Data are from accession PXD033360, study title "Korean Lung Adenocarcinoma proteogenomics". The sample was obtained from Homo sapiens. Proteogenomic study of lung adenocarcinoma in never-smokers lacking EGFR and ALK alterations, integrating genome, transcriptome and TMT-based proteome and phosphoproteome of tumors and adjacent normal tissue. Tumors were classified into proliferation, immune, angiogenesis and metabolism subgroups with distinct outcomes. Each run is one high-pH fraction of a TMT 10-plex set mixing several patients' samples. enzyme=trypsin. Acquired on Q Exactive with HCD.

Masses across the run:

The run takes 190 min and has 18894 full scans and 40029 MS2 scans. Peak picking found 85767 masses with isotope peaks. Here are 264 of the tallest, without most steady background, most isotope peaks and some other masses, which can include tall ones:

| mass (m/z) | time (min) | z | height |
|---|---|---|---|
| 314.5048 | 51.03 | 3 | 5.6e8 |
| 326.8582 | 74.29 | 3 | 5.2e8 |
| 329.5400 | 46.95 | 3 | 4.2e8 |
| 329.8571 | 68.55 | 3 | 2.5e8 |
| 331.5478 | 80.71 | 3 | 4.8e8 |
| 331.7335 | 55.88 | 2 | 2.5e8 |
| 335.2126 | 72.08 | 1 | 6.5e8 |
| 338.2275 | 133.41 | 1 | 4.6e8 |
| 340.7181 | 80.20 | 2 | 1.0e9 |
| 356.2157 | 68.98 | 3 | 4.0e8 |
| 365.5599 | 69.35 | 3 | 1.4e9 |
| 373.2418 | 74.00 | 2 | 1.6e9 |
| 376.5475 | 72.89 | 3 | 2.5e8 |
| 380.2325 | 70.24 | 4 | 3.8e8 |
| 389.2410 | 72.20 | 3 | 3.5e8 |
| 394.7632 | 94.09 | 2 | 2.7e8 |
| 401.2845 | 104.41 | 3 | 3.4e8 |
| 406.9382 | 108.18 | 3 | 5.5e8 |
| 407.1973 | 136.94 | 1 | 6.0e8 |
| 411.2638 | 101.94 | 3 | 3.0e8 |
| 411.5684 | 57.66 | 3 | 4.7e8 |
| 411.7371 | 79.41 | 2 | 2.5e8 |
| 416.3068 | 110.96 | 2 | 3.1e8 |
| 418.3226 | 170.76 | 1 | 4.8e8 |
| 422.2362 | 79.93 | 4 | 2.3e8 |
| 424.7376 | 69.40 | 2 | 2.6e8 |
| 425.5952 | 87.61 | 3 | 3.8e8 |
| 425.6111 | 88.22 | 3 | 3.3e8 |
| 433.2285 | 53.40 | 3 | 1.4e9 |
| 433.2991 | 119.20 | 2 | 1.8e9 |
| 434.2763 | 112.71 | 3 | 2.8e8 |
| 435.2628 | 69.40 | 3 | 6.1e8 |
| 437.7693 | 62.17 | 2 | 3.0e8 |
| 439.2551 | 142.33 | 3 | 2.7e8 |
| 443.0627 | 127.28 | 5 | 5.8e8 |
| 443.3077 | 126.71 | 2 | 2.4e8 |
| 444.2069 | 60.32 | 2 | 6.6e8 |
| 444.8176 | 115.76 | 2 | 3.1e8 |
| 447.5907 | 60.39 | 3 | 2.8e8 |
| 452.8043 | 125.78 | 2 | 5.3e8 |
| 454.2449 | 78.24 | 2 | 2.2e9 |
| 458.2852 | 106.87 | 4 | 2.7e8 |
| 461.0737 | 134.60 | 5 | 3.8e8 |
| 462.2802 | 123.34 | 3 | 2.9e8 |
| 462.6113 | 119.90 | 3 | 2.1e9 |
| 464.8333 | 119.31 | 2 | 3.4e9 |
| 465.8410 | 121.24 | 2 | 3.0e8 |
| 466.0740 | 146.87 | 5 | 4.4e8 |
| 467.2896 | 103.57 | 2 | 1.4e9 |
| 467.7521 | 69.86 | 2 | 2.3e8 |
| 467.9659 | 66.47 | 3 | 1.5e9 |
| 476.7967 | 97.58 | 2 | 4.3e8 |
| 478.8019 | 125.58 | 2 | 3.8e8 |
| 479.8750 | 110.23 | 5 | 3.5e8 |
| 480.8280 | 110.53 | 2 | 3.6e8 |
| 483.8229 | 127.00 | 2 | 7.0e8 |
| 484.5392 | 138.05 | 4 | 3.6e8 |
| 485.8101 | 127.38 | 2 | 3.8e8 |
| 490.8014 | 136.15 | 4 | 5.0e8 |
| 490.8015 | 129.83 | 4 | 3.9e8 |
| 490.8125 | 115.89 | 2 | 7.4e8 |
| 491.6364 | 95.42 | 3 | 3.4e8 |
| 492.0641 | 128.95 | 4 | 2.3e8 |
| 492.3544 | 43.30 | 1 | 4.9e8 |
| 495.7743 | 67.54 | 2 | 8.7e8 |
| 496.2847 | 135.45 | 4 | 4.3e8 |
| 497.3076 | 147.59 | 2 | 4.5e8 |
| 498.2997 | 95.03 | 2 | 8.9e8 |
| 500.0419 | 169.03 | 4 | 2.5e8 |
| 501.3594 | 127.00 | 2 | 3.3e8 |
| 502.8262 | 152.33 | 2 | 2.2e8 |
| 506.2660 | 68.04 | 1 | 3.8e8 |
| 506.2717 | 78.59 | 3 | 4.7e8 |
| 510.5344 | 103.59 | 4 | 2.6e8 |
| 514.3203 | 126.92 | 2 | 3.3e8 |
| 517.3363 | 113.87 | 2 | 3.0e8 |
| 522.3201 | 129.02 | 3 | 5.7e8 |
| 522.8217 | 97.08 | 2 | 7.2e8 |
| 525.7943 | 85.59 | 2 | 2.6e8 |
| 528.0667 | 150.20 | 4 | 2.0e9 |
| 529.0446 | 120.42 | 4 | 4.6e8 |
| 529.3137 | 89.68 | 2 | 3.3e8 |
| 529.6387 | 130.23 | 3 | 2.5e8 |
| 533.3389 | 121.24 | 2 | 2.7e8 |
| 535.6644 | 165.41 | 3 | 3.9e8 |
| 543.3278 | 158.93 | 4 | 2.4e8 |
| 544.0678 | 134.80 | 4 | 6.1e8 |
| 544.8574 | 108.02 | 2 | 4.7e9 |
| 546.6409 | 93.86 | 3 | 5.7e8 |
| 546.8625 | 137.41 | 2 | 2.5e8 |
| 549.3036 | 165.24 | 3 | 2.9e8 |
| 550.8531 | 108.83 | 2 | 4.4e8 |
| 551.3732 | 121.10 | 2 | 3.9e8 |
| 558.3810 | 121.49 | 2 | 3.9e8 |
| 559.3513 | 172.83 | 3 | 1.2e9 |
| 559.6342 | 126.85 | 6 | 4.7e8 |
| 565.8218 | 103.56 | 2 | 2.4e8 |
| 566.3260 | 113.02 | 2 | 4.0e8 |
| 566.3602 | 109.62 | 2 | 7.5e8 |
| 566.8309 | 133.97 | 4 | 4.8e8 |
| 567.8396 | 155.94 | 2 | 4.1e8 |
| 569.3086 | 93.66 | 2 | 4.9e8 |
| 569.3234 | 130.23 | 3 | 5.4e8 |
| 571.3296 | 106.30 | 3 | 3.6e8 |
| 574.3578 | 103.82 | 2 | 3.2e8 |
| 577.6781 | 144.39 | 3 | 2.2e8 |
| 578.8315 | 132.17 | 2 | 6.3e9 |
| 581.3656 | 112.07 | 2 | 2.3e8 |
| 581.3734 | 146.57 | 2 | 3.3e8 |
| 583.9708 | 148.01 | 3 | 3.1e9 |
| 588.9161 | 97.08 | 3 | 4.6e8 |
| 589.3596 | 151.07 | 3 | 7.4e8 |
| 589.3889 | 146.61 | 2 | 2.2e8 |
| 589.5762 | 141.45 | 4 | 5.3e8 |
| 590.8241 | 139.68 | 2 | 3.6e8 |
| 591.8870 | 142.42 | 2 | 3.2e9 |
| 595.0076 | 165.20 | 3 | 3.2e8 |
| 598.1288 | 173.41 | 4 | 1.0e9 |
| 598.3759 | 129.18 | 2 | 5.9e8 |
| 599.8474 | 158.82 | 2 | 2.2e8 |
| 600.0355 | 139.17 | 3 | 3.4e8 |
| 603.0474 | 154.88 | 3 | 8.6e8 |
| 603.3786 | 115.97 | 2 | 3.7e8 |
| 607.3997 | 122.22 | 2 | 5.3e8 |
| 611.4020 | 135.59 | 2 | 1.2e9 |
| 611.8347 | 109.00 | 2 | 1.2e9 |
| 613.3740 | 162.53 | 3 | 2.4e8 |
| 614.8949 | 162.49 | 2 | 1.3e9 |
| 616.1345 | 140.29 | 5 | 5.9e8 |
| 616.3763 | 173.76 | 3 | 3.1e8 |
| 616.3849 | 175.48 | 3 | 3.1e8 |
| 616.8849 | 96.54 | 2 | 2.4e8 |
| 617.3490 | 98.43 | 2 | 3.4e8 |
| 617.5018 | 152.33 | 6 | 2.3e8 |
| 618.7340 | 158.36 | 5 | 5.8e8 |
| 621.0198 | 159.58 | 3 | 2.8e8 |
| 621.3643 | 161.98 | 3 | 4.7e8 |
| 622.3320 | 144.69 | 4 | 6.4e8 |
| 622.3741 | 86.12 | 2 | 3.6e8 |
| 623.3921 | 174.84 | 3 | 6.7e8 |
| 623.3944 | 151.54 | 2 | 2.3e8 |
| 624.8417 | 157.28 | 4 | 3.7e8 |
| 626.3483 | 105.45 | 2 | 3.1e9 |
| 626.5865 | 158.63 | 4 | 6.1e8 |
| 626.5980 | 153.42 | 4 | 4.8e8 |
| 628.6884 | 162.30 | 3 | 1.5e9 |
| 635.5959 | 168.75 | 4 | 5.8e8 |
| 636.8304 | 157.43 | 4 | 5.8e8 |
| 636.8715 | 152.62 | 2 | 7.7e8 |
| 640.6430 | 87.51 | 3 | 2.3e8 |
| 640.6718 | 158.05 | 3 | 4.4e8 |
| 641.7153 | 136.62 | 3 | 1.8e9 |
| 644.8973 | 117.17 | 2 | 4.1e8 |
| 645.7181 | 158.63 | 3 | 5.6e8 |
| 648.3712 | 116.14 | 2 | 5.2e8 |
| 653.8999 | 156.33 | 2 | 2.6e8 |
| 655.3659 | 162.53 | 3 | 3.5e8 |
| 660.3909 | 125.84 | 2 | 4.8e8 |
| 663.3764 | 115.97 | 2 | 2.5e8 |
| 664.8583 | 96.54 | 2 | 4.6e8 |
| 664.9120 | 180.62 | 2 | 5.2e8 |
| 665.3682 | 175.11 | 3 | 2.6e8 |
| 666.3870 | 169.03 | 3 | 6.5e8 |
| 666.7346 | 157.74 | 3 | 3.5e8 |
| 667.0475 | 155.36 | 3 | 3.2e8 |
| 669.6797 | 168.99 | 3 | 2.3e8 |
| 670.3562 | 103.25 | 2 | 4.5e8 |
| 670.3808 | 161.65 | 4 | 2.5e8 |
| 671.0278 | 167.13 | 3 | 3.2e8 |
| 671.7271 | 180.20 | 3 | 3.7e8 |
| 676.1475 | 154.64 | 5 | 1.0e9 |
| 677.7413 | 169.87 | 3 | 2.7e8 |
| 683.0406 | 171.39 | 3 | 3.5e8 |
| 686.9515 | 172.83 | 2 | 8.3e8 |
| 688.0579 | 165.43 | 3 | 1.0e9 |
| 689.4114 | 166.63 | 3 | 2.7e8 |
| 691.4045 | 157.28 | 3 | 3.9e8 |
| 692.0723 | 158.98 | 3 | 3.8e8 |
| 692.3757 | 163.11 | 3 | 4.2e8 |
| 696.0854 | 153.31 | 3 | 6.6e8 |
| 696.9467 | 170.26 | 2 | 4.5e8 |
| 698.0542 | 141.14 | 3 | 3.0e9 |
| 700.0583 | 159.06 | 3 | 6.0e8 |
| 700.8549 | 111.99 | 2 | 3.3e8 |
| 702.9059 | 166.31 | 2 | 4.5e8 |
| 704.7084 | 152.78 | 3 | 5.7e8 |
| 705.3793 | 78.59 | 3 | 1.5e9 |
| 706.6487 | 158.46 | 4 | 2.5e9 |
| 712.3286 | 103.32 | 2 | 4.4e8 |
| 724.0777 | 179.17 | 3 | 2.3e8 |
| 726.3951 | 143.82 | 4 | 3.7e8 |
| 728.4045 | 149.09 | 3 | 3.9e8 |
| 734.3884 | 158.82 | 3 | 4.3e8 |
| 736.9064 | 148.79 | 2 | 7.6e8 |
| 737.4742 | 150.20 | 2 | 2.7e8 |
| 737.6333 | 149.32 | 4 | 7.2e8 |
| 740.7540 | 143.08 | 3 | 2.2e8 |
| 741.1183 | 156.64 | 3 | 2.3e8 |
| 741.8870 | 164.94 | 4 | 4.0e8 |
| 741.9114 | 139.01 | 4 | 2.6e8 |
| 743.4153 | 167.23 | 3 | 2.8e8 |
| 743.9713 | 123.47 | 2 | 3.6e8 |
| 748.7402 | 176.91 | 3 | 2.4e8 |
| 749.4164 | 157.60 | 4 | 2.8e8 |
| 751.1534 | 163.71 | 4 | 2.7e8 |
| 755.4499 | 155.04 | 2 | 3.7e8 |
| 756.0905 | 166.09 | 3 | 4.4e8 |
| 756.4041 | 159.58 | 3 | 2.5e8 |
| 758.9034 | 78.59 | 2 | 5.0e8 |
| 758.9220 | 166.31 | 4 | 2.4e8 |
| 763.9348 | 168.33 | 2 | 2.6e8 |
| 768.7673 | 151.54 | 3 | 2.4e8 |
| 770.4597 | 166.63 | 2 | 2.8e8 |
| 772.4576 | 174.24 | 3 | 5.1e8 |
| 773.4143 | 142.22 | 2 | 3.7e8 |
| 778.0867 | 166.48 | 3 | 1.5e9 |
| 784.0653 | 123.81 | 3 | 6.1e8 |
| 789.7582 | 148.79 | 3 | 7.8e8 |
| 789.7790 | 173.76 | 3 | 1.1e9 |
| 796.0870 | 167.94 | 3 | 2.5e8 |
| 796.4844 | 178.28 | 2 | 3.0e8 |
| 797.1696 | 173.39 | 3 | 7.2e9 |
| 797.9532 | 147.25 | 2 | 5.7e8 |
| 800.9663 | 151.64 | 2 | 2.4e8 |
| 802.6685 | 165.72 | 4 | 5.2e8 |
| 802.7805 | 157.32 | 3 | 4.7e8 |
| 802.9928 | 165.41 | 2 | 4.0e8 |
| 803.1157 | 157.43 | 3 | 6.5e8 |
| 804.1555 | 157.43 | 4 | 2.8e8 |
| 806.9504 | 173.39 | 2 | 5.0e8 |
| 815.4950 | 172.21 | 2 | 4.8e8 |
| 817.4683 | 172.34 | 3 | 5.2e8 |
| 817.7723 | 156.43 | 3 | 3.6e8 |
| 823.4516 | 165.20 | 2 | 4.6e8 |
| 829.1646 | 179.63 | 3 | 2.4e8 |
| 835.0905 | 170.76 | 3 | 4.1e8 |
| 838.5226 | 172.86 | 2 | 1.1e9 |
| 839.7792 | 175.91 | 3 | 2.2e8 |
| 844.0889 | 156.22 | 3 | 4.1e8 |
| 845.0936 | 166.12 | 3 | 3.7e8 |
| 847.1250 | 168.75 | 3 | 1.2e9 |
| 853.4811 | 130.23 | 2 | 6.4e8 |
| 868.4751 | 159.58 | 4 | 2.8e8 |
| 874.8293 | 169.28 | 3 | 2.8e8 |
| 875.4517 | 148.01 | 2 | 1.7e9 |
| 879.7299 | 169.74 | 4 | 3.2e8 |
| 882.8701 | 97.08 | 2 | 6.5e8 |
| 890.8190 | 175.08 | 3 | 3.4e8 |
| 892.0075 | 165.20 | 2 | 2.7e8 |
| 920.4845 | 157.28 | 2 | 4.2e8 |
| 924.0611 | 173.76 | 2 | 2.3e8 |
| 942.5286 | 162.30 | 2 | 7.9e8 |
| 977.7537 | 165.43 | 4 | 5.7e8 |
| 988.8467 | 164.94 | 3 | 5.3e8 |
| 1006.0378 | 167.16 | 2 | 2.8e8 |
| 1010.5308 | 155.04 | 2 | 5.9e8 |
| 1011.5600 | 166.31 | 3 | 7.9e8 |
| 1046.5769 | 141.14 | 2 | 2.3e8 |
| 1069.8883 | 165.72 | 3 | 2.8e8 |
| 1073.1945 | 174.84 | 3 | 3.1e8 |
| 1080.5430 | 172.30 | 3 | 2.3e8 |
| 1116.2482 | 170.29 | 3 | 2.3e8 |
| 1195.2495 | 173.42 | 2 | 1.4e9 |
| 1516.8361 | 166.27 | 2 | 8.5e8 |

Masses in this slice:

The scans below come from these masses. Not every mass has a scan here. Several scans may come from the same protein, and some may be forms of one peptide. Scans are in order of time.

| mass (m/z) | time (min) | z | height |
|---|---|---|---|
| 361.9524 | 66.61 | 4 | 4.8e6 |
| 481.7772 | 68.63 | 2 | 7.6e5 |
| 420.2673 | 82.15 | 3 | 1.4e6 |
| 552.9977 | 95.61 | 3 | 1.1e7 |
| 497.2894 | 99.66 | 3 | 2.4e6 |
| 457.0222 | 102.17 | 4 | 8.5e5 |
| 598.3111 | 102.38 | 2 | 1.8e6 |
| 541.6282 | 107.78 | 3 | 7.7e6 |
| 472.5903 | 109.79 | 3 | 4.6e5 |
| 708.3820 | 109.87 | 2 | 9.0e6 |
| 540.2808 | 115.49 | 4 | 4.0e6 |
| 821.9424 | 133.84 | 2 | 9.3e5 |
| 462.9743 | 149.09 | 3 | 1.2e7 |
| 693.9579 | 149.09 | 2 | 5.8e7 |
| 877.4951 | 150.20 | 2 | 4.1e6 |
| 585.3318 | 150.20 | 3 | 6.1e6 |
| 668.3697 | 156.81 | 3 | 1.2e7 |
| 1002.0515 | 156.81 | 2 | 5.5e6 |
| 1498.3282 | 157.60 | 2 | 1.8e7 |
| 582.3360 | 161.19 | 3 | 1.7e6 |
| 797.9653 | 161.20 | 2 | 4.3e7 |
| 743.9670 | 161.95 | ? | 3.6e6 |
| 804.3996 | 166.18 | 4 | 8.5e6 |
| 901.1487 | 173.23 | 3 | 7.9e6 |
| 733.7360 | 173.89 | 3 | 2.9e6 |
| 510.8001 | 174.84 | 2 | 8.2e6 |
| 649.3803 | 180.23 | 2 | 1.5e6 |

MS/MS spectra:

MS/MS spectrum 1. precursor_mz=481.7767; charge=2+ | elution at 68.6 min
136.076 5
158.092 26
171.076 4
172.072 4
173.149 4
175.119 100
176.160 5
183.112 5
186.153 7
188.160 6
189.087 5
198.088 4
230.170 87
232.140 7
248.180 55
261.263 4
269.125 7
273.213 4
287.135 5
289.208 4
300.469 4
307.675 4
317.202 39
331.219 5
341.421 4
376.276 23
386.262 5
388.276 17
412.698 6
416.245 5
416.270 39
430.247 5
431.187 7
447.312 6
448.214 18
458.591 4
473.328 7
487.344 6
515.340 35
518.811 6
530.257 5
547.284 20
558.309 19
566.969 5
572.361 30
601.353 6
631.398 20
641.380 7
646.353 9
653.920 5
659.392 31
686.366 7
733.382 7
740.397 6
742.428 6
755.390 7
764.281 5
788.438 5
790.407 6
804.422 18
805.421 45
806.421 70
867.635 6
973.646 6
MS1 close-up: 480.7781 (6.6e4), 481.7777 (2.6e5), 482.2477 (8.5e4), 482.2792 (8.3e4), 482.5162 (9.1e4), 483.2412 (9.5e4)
Annotation:
ion	m/z
y1	175.119
y4	448.214
y5	547.284
y6	646.353
b1	317.202
b2	416.270
b3	515.340
b4	572.361
b5	659.392
b6	788.438
y1-NH3	158.092
y2-NH3	287.135
y4-NH3	431.187
y5-NH3	530.257
b5-H2O	641.380
a1	289.208
a2	388.276
a3	487.344
a5	631.398
whole tag	230.170
Candidate peptides:
1. (tmt)-SVVGSER - 99%

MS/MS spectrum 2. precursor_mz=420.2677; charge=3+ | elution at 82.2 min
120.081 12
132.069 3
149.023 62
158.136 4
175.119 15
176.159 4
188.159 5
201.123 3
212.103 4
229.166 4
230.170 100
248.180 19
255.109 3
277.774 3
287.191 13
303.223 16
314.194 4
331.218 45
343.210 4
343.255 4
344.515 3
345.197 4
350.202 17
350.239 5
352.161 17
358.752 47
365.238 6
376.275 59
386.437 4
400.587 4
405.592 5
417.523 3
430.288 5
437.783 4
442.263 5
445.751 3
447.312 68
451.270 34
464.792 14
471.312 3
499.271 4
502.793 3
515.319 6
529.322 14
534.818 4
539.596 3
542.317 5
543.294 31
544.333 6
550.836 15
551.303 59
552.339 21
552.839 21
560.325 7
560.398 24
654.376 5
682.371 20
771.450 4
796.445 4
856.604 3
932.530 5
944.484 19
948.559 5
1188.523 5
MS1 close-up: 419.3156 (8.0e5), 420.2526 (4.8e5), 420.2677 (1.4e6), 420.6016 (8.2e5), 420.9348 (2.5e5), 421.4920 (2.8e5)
Annotation:
ion	m/z
y1	376.275
y2	447.312
y3	560.398
y4++	358.752
y6++	464.792
b1	331.218
b3	543.294
b4++	350.202
b6++	442.263
y2-NH3	430.288
y4-NH3++	350.239
b4-NH3	682.371
a1	303.223
whole tag	230.170
Candidate peptides:
1. (tmt)-TPDRLAK(tmt) - 80%
2. something unlisted - 20%

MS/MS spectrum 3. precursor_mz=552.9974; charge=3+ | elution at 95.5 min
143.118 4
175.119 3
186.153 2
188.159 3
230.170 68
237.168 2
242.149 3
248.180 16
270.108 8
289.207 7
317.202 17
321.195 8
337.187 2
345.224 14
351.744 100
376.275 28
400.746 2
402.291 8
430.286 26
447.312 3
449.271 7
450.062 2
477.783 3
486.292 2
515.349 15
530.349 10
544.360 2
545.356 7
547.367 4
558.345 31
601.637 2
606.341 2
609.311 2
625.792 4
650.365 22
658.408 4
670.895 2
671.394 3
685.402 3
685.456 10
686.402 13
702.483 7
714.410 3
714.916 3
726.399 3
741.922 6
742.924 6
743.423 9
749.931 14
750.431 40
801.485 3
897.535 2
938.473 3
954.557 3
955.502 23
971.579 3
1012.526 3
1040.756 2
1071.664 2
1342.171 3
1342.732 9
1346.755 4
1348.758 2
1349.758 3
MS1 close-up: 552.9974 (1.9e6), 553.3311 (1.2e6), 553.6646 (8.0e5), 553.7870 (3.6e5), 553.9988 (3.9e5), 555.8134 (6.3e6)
Annotation:
ion	m/z
y1	376.275
y4	702.483
y4++	351.744
y7	971.579
y7++	486.292
y10++	670.895
b1	317.202
b2	430.286
b3	558.345
b4	686.402
b5	743.423
b7	955.502
b8	1012.526
y2-NH3	515.349
y4-NH3	685.456
y5-NH3++	400.746
y6-NH3	897.535
y6-NH3++	449.271
y7-NH3	954.557
y7-NH3++	477.783
b5-NH3	726.399
b7-NH3	938.473
a1	289.207
a2	402.291
a3	530.349
a4	658.408
internal LQ	242.149
internal GPD	270.108
whole tag	230.170
y10++ isotope	671.394
Candidate peptides:
1. (tmt)-SLQQGPDGLRK(tmt) - 99%

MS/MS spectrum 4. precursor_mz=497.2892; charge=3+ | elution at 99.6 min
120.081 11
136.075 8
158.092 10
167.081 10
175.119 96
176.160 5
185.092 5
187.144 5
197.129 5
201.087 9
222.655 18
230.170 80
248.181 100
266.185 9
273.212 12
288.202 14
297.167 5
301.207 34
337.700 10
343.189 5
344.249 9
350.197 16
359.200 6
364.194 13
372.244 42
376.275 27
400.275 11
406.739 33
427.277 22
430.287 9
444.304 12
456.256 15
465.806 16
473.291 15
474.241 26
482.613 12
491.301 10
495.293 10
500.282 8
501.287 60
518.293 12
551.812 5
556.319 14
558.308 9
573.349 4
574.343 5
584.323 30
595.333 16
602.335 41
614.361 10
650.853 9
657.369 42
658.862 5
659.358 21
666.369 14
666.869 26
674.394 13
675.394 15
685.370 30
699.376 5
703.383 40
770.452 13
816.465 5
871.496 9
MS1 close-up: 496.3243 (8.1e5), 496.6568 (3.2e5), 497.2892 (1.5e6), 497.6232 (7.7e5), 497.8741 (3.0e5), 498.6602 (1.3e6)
Annotation:
ion	m/z
y1	175.119
y3	444.304
y3++	222.655
y4	573.349
y5	674.394
y5++	337.700
y8++	495.293
y10++	595.333
b1	301.207
b2	372.244
b3	501.287
b4	602.335
b5	703.383
b6	816.465
y1-NH3	158.092
y3-NH3	427.277
y4-NH3	556.319
y5-NH3	657.369
y6-NH3	770.452
y7-NH3	871.496
b4-H2O	584.323
b5-H2O	685.370
a1	273.212
a2	344.249
a3	473.291
a4	574.343
internal AE	201.087
internal TELR	500.282
whole tag	230.170
Candidate peptides:
1. (tmt)-AAETTLTELRR - 99%

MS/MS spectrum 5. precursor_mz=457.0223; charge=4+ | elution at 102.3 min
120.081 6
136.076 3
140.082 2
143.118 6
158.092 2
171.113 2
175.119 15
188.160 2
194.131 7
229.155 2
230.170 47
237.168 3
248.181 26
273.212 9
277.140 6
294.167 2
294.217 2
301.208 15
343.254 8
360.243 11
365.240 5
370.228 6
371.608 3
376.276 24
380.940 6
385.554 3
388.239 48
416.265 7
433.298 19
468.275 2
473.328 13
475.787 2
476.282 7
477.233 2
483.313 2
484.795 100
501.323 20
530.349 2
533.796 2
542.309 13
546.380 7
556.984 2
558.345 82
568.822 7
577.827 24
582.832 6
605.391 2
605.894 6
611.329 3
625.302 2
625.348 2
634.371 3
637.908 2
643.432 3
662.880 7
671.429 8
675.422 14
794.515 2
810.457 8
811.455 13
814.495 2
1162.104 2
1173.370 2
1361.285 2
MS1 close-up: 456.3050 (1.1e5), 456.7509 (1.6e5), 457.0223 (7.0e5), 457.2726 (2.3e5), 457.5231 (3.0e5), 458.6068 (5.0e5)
Annotation:
ion	m/z
y1	376.276
y2	433.298
y3	546.380
y4	675.422
y5++	416.265
y6++	484.795
y7++	542.309
y8++	577.827
y8+++	385.554
y9++	634.371
y10++	662.880
b1	301.208
b2	388.239
b3	501.323
b4	558.345
b5	671.429
y5-NH3	814.495
y6-H2O++	475.787
y6-NH3++	476.282
y7-NH3++	533.796
y8-H2O++	568.822
b2-H2O	370.228
b3-H2O	483.313
a1	273.212
a2	360.243
a3	473.328
a4	530.349
a5	643.432
internal LG-CO	143.118
internal LG	171.113
internal HR	294.167
whole tag	230.170
Candidate peptides:
1. (tmt)-ASLGLADHRELGK(tmt) - 99%

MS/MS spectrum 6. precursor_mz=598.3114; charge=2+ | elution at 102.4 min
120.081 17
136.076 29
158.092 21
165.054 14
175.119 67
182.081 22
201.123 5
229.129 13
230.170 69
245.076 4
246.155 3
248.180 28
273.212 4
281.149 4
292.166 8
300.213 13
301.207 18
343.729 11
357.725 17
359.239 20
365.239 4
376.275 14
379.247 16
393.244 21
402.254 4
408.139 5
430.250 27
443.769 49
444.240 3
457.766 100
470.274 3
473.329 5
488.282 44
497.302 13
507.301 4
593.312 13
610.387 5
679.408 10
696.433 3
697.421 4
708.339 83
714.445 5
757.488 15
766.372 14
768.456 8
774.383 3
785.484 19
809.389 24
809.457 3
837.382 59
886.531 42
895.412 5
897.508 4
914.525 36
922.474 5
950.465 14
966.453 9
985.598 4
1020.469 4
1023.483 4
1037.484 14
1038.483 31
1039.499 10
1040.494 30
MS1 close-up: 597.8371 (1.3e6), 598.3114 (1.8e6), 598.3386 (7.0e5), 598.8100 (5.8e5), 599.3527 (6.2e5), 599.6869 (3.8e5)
Annotation:
ion	m/z
y1	175.119
y2	246.155
y3	359.239
y4	488.282
y6	766.372
y7	895.412
b1	301.207
b2	430.250
b3	593.312
b4	708.339
b5	837.382
b6	950.465
y1-NH3	158.092
y2-NH3	229.129
y4-H2O	470.274
a1	273.212
a2	402.254
a5	809.389
a6	922.474
internal Q(deam)YD	408.139
Imm-Y	136.076
whole tag	230.170
Candidate peptides:
1. (tmt)-AQ(deam)YDELAR - 99%

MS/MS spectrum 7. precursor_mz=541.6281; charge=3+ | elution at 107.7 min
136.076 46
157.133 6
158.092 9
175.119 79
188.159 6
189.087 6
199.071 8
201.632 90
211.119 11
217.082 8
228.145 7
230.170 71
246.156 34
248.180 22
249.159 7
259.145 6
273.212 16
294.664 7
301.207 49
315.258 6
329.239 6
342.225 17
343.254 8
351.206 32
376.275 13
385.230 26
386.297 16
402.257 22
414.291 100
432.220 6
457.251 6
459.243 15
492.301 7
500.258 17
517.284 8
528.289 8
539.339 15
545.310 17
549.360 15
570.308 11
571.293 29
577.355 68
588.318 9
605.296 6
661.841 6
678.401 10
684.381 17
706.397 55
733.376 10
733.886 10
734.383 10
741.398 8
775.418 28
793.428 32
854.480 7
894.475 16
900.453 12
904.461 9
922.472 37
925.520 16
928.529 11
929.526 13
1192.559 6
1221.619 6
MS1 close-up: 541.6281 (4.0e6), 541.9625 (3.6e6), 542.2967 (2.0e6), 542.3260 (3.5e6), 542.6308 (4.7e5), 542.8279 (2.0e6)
Annotation:
ion	m/z
y1	175.119
y3	402.257
y3++	201.632
y4	517.284
y4++	259.145
y5	588.318
y5++	294.664
y6++	351.206
y8++	459.243
y10++	605.296
y11++	661.841
b1	301.207
b2	414.291
b3	577.355
b4	706.397
b5	793.428
b6	922.472
b9	1221.619
y1-NH3	158.092
y3-NH3	385.230
y4-NH3	500.258
y5-H2O	570.308
y5-NH3	571.293
y6-NH3	684.381
y8-NH3	900.453
y10-NH3	1192.559
b5-H2O	775.418
b6-H2O	904.461
a1	273.212
a2	386.297
a3	549.360
a4	678.401
a6	894.475
internal ES-CO	189.087
internal ES-H2O	199.071
internal ES	217.082
internal AR	228.145
Imm-Y	136.076
whole tag	230.170
Candidate peptides:
1. (tmt)-ALYESELADARR - 99%

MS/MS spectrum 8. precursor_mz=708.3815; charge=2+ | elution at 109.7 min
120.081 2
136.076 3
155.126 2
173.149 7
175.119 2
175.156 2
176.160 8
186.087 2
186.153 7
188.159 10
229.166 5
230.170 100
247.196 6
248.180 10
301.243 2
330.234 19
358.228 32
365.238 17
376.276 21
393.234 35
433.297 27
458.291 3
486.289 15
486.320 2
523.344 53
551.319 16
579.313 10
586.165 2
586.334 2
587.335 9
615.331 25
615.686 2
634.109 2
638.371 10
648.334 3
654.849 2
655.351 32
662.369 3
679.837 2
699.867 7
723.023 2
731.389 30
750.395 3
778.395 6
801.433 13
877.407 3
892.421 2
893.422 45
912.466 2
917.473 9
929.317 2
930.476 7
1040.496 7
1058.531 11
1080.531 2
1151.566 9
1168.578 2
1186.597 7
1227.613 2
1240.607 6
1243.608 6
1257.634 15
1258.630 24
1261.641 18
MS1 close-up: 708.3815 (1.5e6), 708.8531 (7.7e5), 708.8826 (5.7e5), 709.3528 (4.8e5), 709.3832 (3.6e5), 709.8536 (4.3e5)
Annotation:
ion	m/z
y1	376.276
y2	523.344
y3	638.371
y4	801.433
y5	930.476
y6	1058.531
b1	358.228
b2	486.289
b3	615.331
b4	778.395
b5	893.422
b6	1040.496
y5-H2O	912.466
a1	330.234
a2	458.291
a3	587.335
a4	750.395
precursor-NH3++	699.867
Imm-F	120.081
Imm-Y	136.076
whole tag	230.170
Candidate peptides:
1. (tmt)-QQEYDFK(tmt) - 99%

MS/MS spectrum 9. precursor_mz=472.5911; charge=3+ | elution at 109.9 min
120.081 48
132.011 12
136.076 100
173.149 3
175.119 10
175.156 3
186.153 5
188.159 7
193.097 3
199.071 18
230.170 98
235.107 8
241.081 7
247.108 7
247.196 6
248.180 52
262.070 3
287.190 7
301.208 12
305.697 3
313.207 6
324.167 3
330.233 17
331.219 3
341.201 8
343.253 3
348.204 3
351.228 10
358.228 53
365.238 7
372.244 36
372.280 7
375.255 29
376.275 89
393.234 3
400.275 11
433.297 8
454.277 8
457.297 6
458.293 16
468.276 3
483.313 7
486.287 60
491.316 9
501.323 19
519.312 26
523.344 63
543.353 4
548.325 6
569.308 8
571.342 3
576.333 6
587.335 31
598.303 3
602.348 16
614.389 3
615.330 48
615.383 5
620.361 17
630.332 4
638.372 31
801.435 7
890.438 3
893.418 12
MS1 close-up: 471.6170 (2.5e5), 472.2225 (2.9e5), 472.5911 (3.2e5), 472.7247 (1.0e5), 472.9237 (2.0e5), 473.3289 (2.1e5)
Same neutral mass as scan 8, in a different charge state and at about the same time. Shared peaks include that scan's b1, b2, b3, b5, y1, y2, y3 and y4.
Annotation:
ion	m/z
y1	376.275
y2	523.344
y3	638.372
y4	801.435
b1	358.228
b2	486.287
b3	615.330
b5	893.418
y3-H2O	620.361
b2-H2O	468.276
b3-NH3	598.303
a1	330.233
a2	458.293
a3	587.335
Imm-F	120.081
Imm-Y	136.076
whole tag	230.170
Candidate peptides:
1. (tmt)-QQEYDFK(tmt) - 99%

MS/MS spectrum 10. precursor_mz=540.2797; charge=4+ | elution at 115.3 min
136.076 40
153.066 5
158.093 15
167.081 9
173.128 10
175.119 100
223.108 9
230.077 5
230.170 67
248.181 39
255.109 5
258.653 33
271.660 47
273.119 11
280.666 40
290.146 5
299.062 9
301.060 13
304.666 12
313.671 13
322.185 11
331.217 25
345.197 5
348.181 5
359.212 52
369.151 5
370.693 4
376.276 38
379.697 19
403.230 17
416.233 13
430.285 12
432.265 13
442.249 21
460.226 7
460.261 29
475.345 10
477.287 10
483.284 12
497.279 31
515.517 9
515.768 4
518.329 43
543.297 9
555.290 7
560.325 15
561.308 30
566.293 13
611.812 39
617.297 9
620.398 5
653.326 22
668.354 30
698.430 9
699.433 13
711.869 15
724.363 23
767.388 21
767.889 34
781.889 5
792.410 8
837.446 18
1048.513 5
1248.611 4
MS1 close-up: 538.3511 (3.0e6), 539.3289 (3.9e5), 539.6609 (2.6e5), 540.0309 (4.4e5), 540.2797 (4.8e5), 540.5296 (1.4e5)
Annotation:
ion	m/z
y1	175.119
y2	290.146
y3	403.230
y4	566.293
y5	653.326
y6	724.363
y7	837.446
y8++	497.279
y10++	611.812
y11++	668.354
y12++	711.869
b1	359.212
b2	460.261
y1-NH3	158.093
y2-NH3	273.119
y13-NH3++	767.388
b2-H2O	442.249
b3-CH4SO	543.297
a1	331.217
a2	432.265
internal ND	230.077
Imm-Y	136.076
whole tag	230.170
y13-NH3++ isotope	767.889
Candidate peptides:
1. (tmt)-ETM(ox)QSLNDRLASYLDR isolated at M+1 - 90%

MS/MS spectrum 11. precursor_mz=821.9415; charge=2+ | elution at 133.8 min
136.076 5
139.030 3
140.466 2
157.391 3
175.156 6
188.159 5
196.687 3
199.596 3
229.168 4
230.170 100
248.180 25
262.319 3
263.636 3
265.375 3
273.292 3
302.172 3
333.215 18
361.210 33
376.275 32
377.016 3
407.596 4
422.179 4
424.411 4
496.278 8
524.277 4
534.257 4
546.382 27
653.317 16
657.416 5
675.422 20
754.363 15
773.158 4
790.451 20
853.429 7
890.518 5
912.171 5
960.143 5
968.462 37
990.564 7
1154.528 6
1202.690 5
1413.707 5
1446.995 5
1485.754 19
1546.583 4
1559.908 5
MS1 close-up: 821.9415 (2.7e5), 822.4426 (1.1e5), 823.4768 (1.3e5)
Annotation:
ion	m/z
y1	376.275
y3	546.382
y4	675.422
y5	790.451
y7	990.564
b1	361.210
b2	524.277
b3	653.317
b4	754.363
b5	853.429
b6	968.462
b8	1154.528
y4-H2O	657.416
a1	333.215
a2	496.278
Imm-Y	136.076
whole tag	230.170
Candidate peptides:
1. (tmt)-MYETVDEGLK(tmt) - 99%

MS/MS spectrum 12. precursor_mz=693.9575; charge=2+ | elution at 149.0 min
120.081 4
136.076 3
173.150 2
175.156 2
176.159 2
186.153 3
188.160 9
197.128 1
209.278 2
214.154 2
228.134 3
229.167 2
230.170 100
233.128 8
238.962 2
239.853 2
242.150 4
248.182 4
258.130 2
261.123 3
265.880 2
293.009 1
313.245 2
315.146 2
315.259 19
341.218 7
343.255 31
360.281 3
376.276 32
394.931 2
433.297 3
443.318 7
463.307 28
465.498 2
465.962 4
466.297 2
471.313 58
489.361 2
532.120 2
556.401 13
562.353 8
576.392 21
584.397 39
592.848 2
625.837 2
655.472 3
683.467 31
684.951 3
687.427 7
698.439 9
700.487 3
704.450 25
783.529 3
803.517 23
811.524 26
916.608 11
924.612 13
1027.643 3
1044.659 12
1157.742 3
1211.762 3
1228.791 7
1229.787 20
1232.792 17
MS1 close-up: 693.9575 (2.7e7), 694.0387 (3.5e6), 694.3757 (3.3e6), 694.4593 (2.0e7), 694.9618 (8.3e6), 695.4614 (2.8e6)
Annotation:
ion	m/z
y1	376.276
y2	463.307
y3	576.392
y4	704.450
y5	803.517
y6	916.608
y7	1044.659
b1	343.255
b2	471.313
b3	584.397
b4	683.467
b5	811.524
b6	924.612
y4-NH3	687.427
y7-NH3	1027.643
a1	315.259
a2	443.318
a3	556.401
a4	655.472
a5	783.529
precursor-H2O++	684.951
internal QL-CO	214.154
internal VQ	228.134
internal QL	242.150
internal QLV	341.218
whole tag	230.170
Candidate peptides:
1. (tmt)-LQLVQLSK(tmt) - 99%

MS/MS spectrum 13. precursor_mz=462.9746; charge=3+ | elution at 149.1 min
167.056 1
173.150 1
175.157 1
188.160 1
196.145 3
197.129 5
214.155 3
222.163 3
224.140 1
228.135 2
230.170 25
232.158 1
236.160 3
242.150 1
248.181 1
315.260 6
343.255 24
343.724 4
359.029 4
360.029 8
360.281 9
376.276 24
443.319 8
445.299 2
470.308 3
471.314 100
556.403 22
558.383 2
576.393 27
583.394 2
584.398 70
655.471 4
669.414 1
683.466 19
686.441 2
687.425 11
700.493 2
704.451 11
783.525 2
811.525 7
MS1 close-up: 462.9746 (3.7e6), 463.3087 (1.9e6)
Same neutral mass as scan 12, at another charge and at about the same time. Shared peaks include scan 12's b1, b2, b3, b4, b5, y1, y3 and y4.
Annotation:
ion	m/z
y1	376.276
y2++	232.158
y3	576.393
y4	704.451
b1	343.255
b2	471.314
b3	584.398
b4	683.466
b5	811.525
y2-H2O	445.299
y3-H2O	558.383
y4-H2O	686.441
y4-NH3	687.425
y4-H2O++	343.724
a1	315.260
a2	443.319
a3	556.403
a4	655.471
a5	783.525
internal QL-CO	214.155
internal VQ	228.135
internal QL	242.150
whole tag	230.170
Candidate peptides:
1. (tmt)-LQLVQLSK(tmt) - 99%

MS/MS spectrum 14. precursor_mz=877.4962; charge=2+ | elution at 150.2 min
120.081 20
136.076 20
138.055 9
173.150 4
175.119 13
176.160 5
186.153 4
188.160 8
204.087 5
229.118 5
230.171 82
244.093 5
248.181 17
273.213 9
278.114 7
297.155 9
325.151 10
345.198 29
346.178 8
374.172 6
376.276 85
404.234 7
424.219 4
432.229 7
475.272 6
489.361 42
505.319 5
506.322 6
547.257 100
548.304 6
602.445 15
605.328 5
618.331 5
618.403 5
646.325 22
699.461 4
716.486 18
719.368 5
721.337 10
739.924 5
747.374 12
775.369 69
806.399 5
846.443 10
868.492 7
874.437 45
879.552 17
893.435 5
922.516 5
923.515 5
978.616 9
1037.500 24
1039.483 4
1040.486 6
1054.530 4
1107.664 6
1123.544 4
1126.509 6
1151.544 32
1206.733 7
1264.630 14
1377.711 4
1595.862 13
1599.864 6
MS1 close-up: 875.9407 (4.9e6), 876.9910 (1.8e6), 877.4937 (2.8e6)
Annotation:
ion	m/z
y1	376.276
y2	489.361
y3	602.445
y4	716.486
y5	879.552
y6	978.616
y7	1107.664
y8	1206.733
b1	345.198
b2	432.229
b3	547.257
b4	646.325
b5	775.369
b6	874.437
b7	1037.500
b8	1151.544
b9	1264.630
b10	1377.711
y4-NH3	699.461
a2	404.234
a4	618.331
a5	747.374
a6	846.443
a8	1123.544
internal VE	229.118
internal YN	278.114
Imm-Y	136.076
whole tag	230.171
Candidate peptides:
1. (tmt)-DSDVEVYNIIK(tmt) isolated at M+1 - 99%

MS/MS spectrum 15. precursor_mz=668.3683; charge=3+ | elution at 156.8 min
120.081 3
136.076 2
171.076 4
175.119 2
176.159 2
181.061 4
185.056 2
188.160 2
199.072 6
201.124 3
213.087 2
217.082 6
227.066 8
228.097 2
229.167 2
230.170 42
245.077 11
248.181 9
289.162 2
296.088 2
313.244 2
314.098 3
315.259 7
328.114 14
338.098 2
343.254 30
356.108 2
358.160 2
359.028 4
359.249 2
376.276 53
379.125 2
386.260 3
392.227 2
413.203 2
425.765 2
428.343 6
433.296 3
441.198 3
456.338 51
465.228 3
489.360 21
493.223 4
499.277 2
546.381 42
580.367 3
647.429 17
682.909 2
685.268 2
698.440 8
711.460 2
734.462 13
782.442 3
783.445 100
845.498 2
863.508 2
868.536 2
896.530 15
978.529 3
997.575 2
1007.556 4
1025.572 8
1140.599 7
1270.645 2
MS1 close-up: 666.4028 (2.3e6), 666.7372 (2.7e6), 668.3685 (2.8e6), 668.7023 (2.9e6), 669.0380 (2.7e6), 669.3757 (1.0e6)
Annotation:
ion	m/z
y1	376.276
y2	489.360
y3	546.381
y4	647.429
y5	734.462
y6	863.508
y7	978.529
b1	343.254
b2	456.338
b5	783.445
b6	896.530
b7	1025.572
b8	1140.599
y1-NH3	359.249
y6-H2O	845.498
b7-H2O	1007.556
a1	315.259
a2	428.343
a6	868.536
a7	997.575
internal ES-H2O	199.072
internal PD	213.087
internal ES	217.082
internal ED-H2O	227.066
internal ED	245.077
internal PDD	328.114
internal DIE	358.160
internal LPDD	441.198
internal PDDIED	685.268
whole tag	230.170
Candidate peptides:
1. (tmt)-LLPDDIEDESTGLK(tmt) - 99%

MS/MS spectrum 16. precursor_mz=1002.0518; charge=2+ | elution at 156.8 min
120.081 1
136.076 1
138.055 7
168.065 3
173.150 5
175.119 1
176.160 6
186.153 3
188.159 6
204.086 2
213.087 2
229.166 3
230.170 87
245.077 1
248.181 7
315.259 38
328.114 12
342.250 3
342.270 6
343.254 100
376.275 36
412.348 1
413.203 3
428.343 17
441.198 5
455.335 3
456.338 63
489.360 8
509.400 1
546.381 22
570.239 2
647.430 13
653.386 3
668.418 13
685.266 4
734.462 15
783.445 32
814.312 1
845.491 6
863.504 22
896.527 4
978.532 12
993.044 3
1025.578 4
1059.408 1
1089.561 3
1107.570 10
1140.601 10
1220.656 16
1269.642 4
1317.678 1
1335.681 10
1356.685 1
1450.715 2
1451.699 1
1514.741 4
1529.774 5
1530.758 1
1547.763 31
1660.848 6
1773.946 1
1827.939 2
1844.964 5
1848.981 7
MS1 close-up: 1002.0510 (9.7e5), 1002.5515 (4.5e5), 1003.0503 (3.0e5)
Same neutral mass as scan 15, in a different charge state and at about the same time. Shared peaks include scan 15's b8, y1, y2, y3, y4, y5, y6 and y7.
Annotation:
ion	m/z
y1	376.275
y2	489.360
y3	546.381
y4	647.430
y5	734.462
y6	863.504
y7	978.532
y8	1107.570
y9	1220.656
y10	1335.681
y11	1450.715
y12	1547.763
y13	1660.848
b1	343.254
b2	456.338
b4	668.418
b5	783.445
b6	896.527
b7	1025.578
b8	1140.601
b9	1269.642
b10	1356.685
b12	1514.741
y6-H2O	845.491
y8-H2O	1089.561
y10-H2O	1317.678
a1	315.259
a2	428.343
precursor-H2O++	993.044
internal PD	213.087
internal ED	245.077
internal PDD	328.114
internal LPDD	441.198
internal PDDIE	570.239
internal PDDIED	685.266
whole tag	230.170
Candidate peptides:
1. (tmt)-LLPDDIEDESTGLK(tmt) - 99%

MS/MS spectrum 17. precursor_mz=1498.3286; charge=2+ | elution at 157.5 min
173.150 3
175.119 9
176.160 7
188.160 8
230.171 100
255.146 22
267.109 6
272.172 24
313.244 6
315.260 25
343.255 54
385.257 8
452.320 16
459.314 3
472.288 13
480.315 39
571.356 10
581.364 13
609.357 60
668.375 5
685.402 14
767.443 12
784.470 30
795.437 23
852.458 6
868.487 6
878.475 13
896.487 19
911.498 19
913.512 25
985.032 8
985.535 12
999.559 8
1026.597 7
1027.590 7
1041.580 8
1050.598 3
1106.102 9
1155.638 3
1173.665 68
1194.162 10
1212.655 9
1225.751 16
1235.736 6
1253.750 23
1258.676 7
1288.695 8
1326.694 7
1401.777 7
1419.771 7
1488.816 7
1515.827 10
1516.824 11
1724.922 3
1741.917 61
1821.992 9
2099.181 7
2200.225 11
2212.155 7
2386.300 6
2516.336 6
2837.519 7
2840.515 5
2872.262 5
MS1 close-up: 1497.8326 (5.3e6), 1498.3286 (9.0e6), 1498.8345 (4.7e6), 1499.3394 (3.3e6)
Annotation:
ion	m/z
y1	175.119
y2	272.172
y3	385.257
y4	472.288
y5	571.356
y6	685.402
y7	784.470
y8	913.512
y9	1026.597
y10	1173.665
y11	1288.695
y12	1401.777
y13	1515.827
y15	1741.917
y16	2099.181
y17	2200.225
y18	2386.300
y20++	1326.694
b1	343.255
b2	480.315
b3	609.357
b4	795.437
b5	896.487
b6	1253.750
b11	1821.992
b11++	911.498
b12++	985.032
b13++	1041.580
b14++	1106.102
b15++	1155.638
b16++	1212.655
y2-NH3	255.146
y6-NH3	668.375
y7-NH3	767.443
b5-H2O	878.475
b6-H2O	1235.736
a1	315.260
a2	452.320
a3	581.364
a5	868.487
a6	1225.751
precursor-H2O++	1488.816
internal HE	267.109
internal TK(tmt)	459.314
whole tag	230.171
b12++ isotope	985.535
y13 isotope	1516.824
Candidate peptides:
1. (tmt)-LHEWTK(tmt)PENLDFIEVNVSLPR isolated at M+1 - 99%

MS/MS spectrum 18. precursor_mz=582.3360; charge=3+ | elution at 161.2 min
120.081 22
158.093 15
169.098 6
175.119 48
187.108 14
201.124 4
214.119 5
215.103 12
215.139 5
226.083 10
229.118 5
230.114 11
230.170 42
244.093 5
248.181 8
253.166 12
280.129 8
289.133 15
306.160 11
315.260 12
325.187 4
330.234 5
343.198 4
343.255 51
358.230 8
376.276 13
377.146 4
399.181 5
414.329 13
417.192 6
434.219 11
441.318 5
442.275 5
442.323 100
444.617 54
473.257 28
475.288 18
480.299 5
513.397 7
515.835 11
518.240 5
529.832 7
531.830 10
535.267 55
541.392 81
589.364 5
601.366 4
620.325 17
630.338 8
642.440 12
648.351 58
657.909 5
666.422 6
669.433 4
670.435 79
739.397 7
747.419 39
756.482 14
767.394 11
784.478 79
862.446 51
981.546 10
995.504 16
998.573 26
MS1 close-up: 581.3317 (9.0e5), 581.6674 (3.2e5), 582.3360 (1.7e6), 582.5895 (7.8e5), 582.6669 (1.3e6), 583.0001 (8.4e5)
Annotation:
ion	m/z
y1	175.119
y2	306.160
y3	434.219
y4	535.267
y5	648.351
y6	747.419
y7	862.446
b1	343.255
b2	442.323
b3	541.392
b4	670.435
b5	784.478
b7	998.573
y1-NH3	158.093
y2-NH3	289.133
y3-NH3	417.192
y4-NH3	518.240
y5-H2O	630.338
b7-NH3	981.546
a1	315.260
a2	414.329
a3	513.397
a4	642.440
a5	756.482
internal VD-CO	187.108
internal VE-CO	201.124
internal NV	214.119
internal VD	215.103
internal LT	215.139
internal EN-H2O	226.083
internal VE	229.118
internal TQ	230.114
internal EN	244.093
internal LTQ-H2O	325.187
internal LTQ	343.198
whole tag	230.170
Candidate peptides:
1. (tmt)-LVVENVDVLTQMR - 90%

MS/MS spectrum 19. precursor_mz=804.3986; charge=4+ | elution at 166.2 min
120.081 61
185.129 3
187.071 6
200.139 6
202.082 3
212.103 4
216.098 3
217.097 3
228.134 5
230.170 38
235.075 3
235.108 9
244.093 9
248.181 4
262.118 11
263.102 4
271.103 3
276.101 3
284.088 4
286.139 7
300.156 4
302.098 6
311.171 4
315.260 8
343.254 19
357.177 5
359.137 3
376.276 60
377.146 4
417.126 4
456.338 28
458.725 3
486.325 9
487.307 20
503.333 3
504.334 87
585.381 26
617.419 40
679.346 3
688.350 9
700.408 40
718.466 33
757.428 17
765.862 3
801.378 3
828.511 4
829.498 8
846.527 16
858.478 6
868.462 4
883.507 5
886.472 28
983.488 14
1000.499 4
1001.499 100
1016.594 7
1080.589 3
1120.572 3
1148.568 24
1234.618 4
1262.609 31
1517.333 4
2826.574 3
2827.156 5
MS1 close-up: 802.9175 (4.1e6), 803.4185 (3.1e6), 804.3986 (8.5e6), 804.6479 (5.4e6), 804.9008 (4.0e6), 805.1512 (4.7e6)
Annotation:
ion	m/z
y1	376.276
y2	504.334
y3	617.419
y4	718.466
y5	846.527
y7	1080.589
b1	343.254
b2	456.338
b3	585.381
b4	700.408
b5	757.428
b6	886.472
b7	1001.499
b8	1148.568
b9	1262.609
y2-H2O	486.325
y2-NH3	487.307
y5-H2O	828.511
y5-NH3	829.498
y7-CH4SO	1016.594
b6-H2O	868.462
b7-H2O	983.488
a1	315.260
a6	858.478
a8	1120.572
a9	1234.618
internal AL	185.129
internal GE	187.071
internal NL-CO	200.139
internal SN	202.082
internal NL	228.134
internal SM(ox)	235.075
internal DF-CO	235.108
internal GDA	244.093
internal FN	262.118
internal DF	263.102
internal M(ox)Q	276.101
internal EDG-H2O	284.088
internal LGD	286.139
internal DAL	300.156
internal EDG	302.098
internal LGDA	357.177
internal DFN	377.146
internal DGED	417.126
Imm-F	120.081
whole tag	230.170
Candidate peptides:
1. (tmt)-LLEDGEDFNLGDALDSSNSM(ox)QTIQK(tmt) - 99%

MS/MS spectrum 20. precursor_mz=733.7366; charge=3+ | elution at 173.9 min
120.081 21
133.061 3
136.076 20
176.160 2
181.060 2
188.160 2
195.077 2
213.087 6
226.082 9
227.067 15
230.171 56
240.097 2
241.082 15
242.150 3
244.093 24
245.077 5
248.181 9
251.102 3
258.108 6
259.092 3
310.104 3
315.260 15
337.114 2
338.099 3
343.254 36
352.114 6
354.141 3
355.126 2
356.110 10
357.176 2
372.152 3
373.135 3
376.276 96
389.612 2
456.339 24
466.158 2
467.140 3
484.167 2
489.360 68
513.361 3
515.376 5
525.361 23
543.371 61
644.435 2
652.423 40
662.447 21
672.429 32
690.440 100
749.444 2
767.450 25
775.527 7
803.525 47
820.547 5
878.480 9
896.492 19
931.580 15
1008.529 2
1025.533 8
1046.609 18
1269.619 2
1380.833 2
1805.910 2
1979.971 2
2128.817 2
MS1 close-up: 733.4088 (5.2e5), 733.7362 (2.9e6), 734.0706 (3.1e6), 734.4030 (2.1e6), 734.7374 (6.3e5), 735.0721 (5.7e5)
Annotation:
ion	m/z
y1	376.276
y2	489.360
y3	652.423
y4	767.450
y5	896.492
y6	1025.533
b1	343.254
b2	456.339
b3	543.371
b4	690.440
b5	803.525
b6	931.580
b7	1046.609
y4-H2O	749.444
y5-H2O	878.480
b3-H2O	525.361
b4-H2O	672.429
b13-H2O	1805.910
a1	315.260
a3	515.376
a4	662.447
a5	775.527
internal ED-H2O	227.067
internal QE-H2O	240.097
internal EE-H2O	241.082
internal IQ	242.150
internal QD	244.093
internal ED	245.077
internal QE	258.108
internal EE	259.092
internal DQE-H2O	355.126
internal IQD	357.176
internal QDQ	372.152
internal DQE	373.135
Imm-F	120.081
Imm-Y	136.076
whole tag	230.171
Candidate peptides:
1. (tmt)-ILSFIQDQEEDYLK(tmt) - 99%

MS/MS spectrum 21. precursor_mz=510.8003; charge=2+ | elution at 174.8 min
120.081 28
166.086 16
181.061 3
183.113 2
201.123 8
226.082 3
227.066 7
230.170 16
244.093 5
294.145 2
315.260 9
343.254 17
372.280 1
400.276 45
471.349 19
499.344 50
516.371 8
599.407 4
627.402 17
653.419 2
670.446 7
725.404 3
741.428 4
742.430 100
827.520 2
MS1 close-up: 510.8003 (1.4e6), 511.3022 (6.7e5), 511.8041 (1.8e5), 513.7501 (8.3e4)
Annotation:
ion	m/z
y1	166.086
b1	343.254
b2	400.276
b3	499.344
b4	627.402
b5	742.430
b5-NH3	725.404
a1	315.260
a2	372.280
a3	471.349
a4	599.407
internal QD	244.093
Imm-F	120.081
whole tag	230.170
Candidate peptides:
1. (tmt)-LGVQDLF - 99%

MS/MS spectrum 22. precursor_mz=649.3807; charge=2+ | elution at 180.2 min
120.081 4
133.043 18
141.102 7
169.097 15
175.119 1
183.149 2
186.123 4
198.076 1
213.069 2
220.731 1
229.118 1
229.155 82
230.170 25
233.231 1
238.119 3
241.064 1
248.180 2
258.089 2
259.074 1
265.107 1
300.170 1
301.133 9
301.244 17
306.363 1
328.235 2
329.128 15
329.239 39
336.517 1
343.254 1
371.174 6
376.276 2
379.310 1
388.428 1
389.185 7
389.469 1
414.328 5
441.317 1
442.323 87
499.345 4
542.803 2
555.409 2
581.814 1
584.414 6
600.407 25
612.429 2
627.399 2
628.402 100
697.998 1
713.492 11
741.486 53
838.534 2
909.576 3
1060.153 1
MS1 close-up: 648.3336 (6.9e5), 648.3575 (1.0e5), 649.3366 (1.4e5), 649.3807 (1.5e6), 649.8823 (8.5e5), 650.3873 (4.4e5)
Annotation:
ion	m/z
y2	229.155
y3	389.185
b1	329.239
b2	442.323
b3	628.402
b4	741.486
b5	838.534
b6	909.576
y3-H2O	371.174
a1	301.244
a2	414.328
a3	600.407
a4	713.492
internal PA-CO	141.102
internal PA	169.097
internal C(cam)P	258.089
internal LW	300.170
internal PAC(cam)	329.128
Imm-C(cam)	133.043
whole tag	230.170
Candidate peptides:
1. (tmt)-VLWIPAC(cam)PL - 99%

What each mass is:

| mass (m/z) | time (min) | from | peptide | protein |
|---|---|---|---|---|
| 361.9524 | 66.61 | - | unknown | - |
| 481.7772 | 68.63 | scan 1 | (tmt)-SVVGSER | DLG5 (or a close relative) |
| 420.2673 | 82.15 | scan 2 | (tmt)-TPDRLAK(tmt) (uncertain) | TRIOBP, if the peptide is right |
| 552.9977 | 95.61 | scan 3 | (tmt)-SLQQGPDGLRK(tmt) | TRIOBP |
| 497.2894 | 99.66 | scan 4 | (tmt)-AAETTLTELRR | KRT18 (or a close relative) |
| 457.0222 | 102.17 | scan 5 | (tmt)-ASLGLADHRELGK(tmt) | NCKAP1 |
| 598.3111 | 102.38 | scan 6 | (tmt)-AQ(deam)YDELAR | KRT18 (or a close relative) |
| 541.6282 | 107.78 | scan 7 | (tmt)-ALYESELADARR | LMNB2 |
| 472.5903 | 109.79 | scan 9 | (tmt)-QQEYDFK(tmt) | LMNB2 |
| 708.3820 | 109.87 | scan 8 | (tmt)-QQEYDFK(tmt) | LMNB2 |
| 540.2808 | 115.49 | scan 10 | (tmt)-ETM(ox)QSLNDRLASYLDR isolated at M+1 | KRT18 (or a close relative) |
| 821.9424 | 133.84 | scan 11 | (tmt)-MYETVDEGLK(tmt) | POGLUT3 |
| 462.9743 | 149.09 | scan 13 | (tmt)-LQLVQLSK(tmt) | POGLUT3 |
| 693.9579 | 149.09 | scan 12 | (tmt)-LQLVQLSK(tmt) | POGLUT3 |
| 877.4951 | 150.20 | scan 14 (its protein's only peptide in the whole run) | (tmt)-DSDVEVYNIIK(tmt) isolated at M+1 | SHMT1 (rests on one peptide) |
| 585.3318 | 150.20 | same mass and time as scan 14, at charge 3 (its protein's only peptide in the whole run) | (tmt)-DSDVEVYNIIK(tmt) isolated at M+1 | SHMT1 (rests on one peptide) |
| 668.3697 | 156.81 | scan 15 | (tmt)-LLPDDIEDESTGLK(tmt) | SERPINB1 |
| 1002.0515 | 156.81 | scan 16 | (tmt)-LLPDDIEDESTGLK(tmt) | SERPINB1 |
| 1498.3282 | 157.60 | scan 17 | (tmt)-LHEWTK(tmt)PENLDFIEVNVSLPR isolated at M+1 | SERPINB1 |
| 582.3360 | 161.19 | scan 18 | (tmt)-LVVENVDVLTQMR | NCKAP1 |
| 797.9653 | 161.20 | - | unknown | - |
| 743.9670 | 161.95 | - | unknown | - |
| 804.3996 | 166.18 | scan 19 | (tmt)-LLEDGEDFNLGDALDSSNSM(ox)QTIQK(tmt) | KRT18 (or a close relative) |
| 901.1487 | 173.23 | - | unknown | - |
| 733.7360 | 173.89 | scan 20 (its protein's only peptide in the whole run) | (tmt)-ILSFIQDQEEDYLK(tmt) | NCAPG2 (rests on one peptide) |
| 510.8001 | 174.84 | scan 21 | (tmt)-LGVQDLF | SERPINB1 |
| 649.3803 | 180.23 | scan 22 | (tmt)-VLWIPAC(cam)PL | DLG5 |

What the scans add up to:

- Scans 1 and 22: 2 peptides of Disks large homolog 5 (DLG5, Q8TDM6). These scans cover residues 1285-1291 and 1911-1919 of its 1919 residues. 1 of the peptides could also come from a close relative.
- Scans 4, 6, 10 and 19: 4 peptides of Keratin, type I cytoskeletal 18 (KRT18, P05783). These scans cover residues 82-97, 254-261, 291-301 and 383-407 of its 430 residues.
- Scans 5 and 18: 2 peptides of Nck-associated protein 1 (NCKAP1, Q9Y2A7). These scans cover residues 502-514 and 869-881 of its 1128 residues.
- Scans 7, 8 and 9: 2 peptides of Lamin-B2 (LMNB2, Q03252). These scans cover residues 94-105 and 249-255 of its 620 residues.
- Scans 11, 12 and 13: 2 peptides of Protein O-glucosyltransferase 3 (POGLUT3, Q7Z4H8). These scans cover residues 106-115 and 323-330 of its 507 residues.
- Scans 15, 16, 17 and 21: 3 peptides of Leukocyte elastase inhibitor (SERPINB1, P30740). These scans cover residues 231-244, 255-275 and 291-297 of its 379 residues.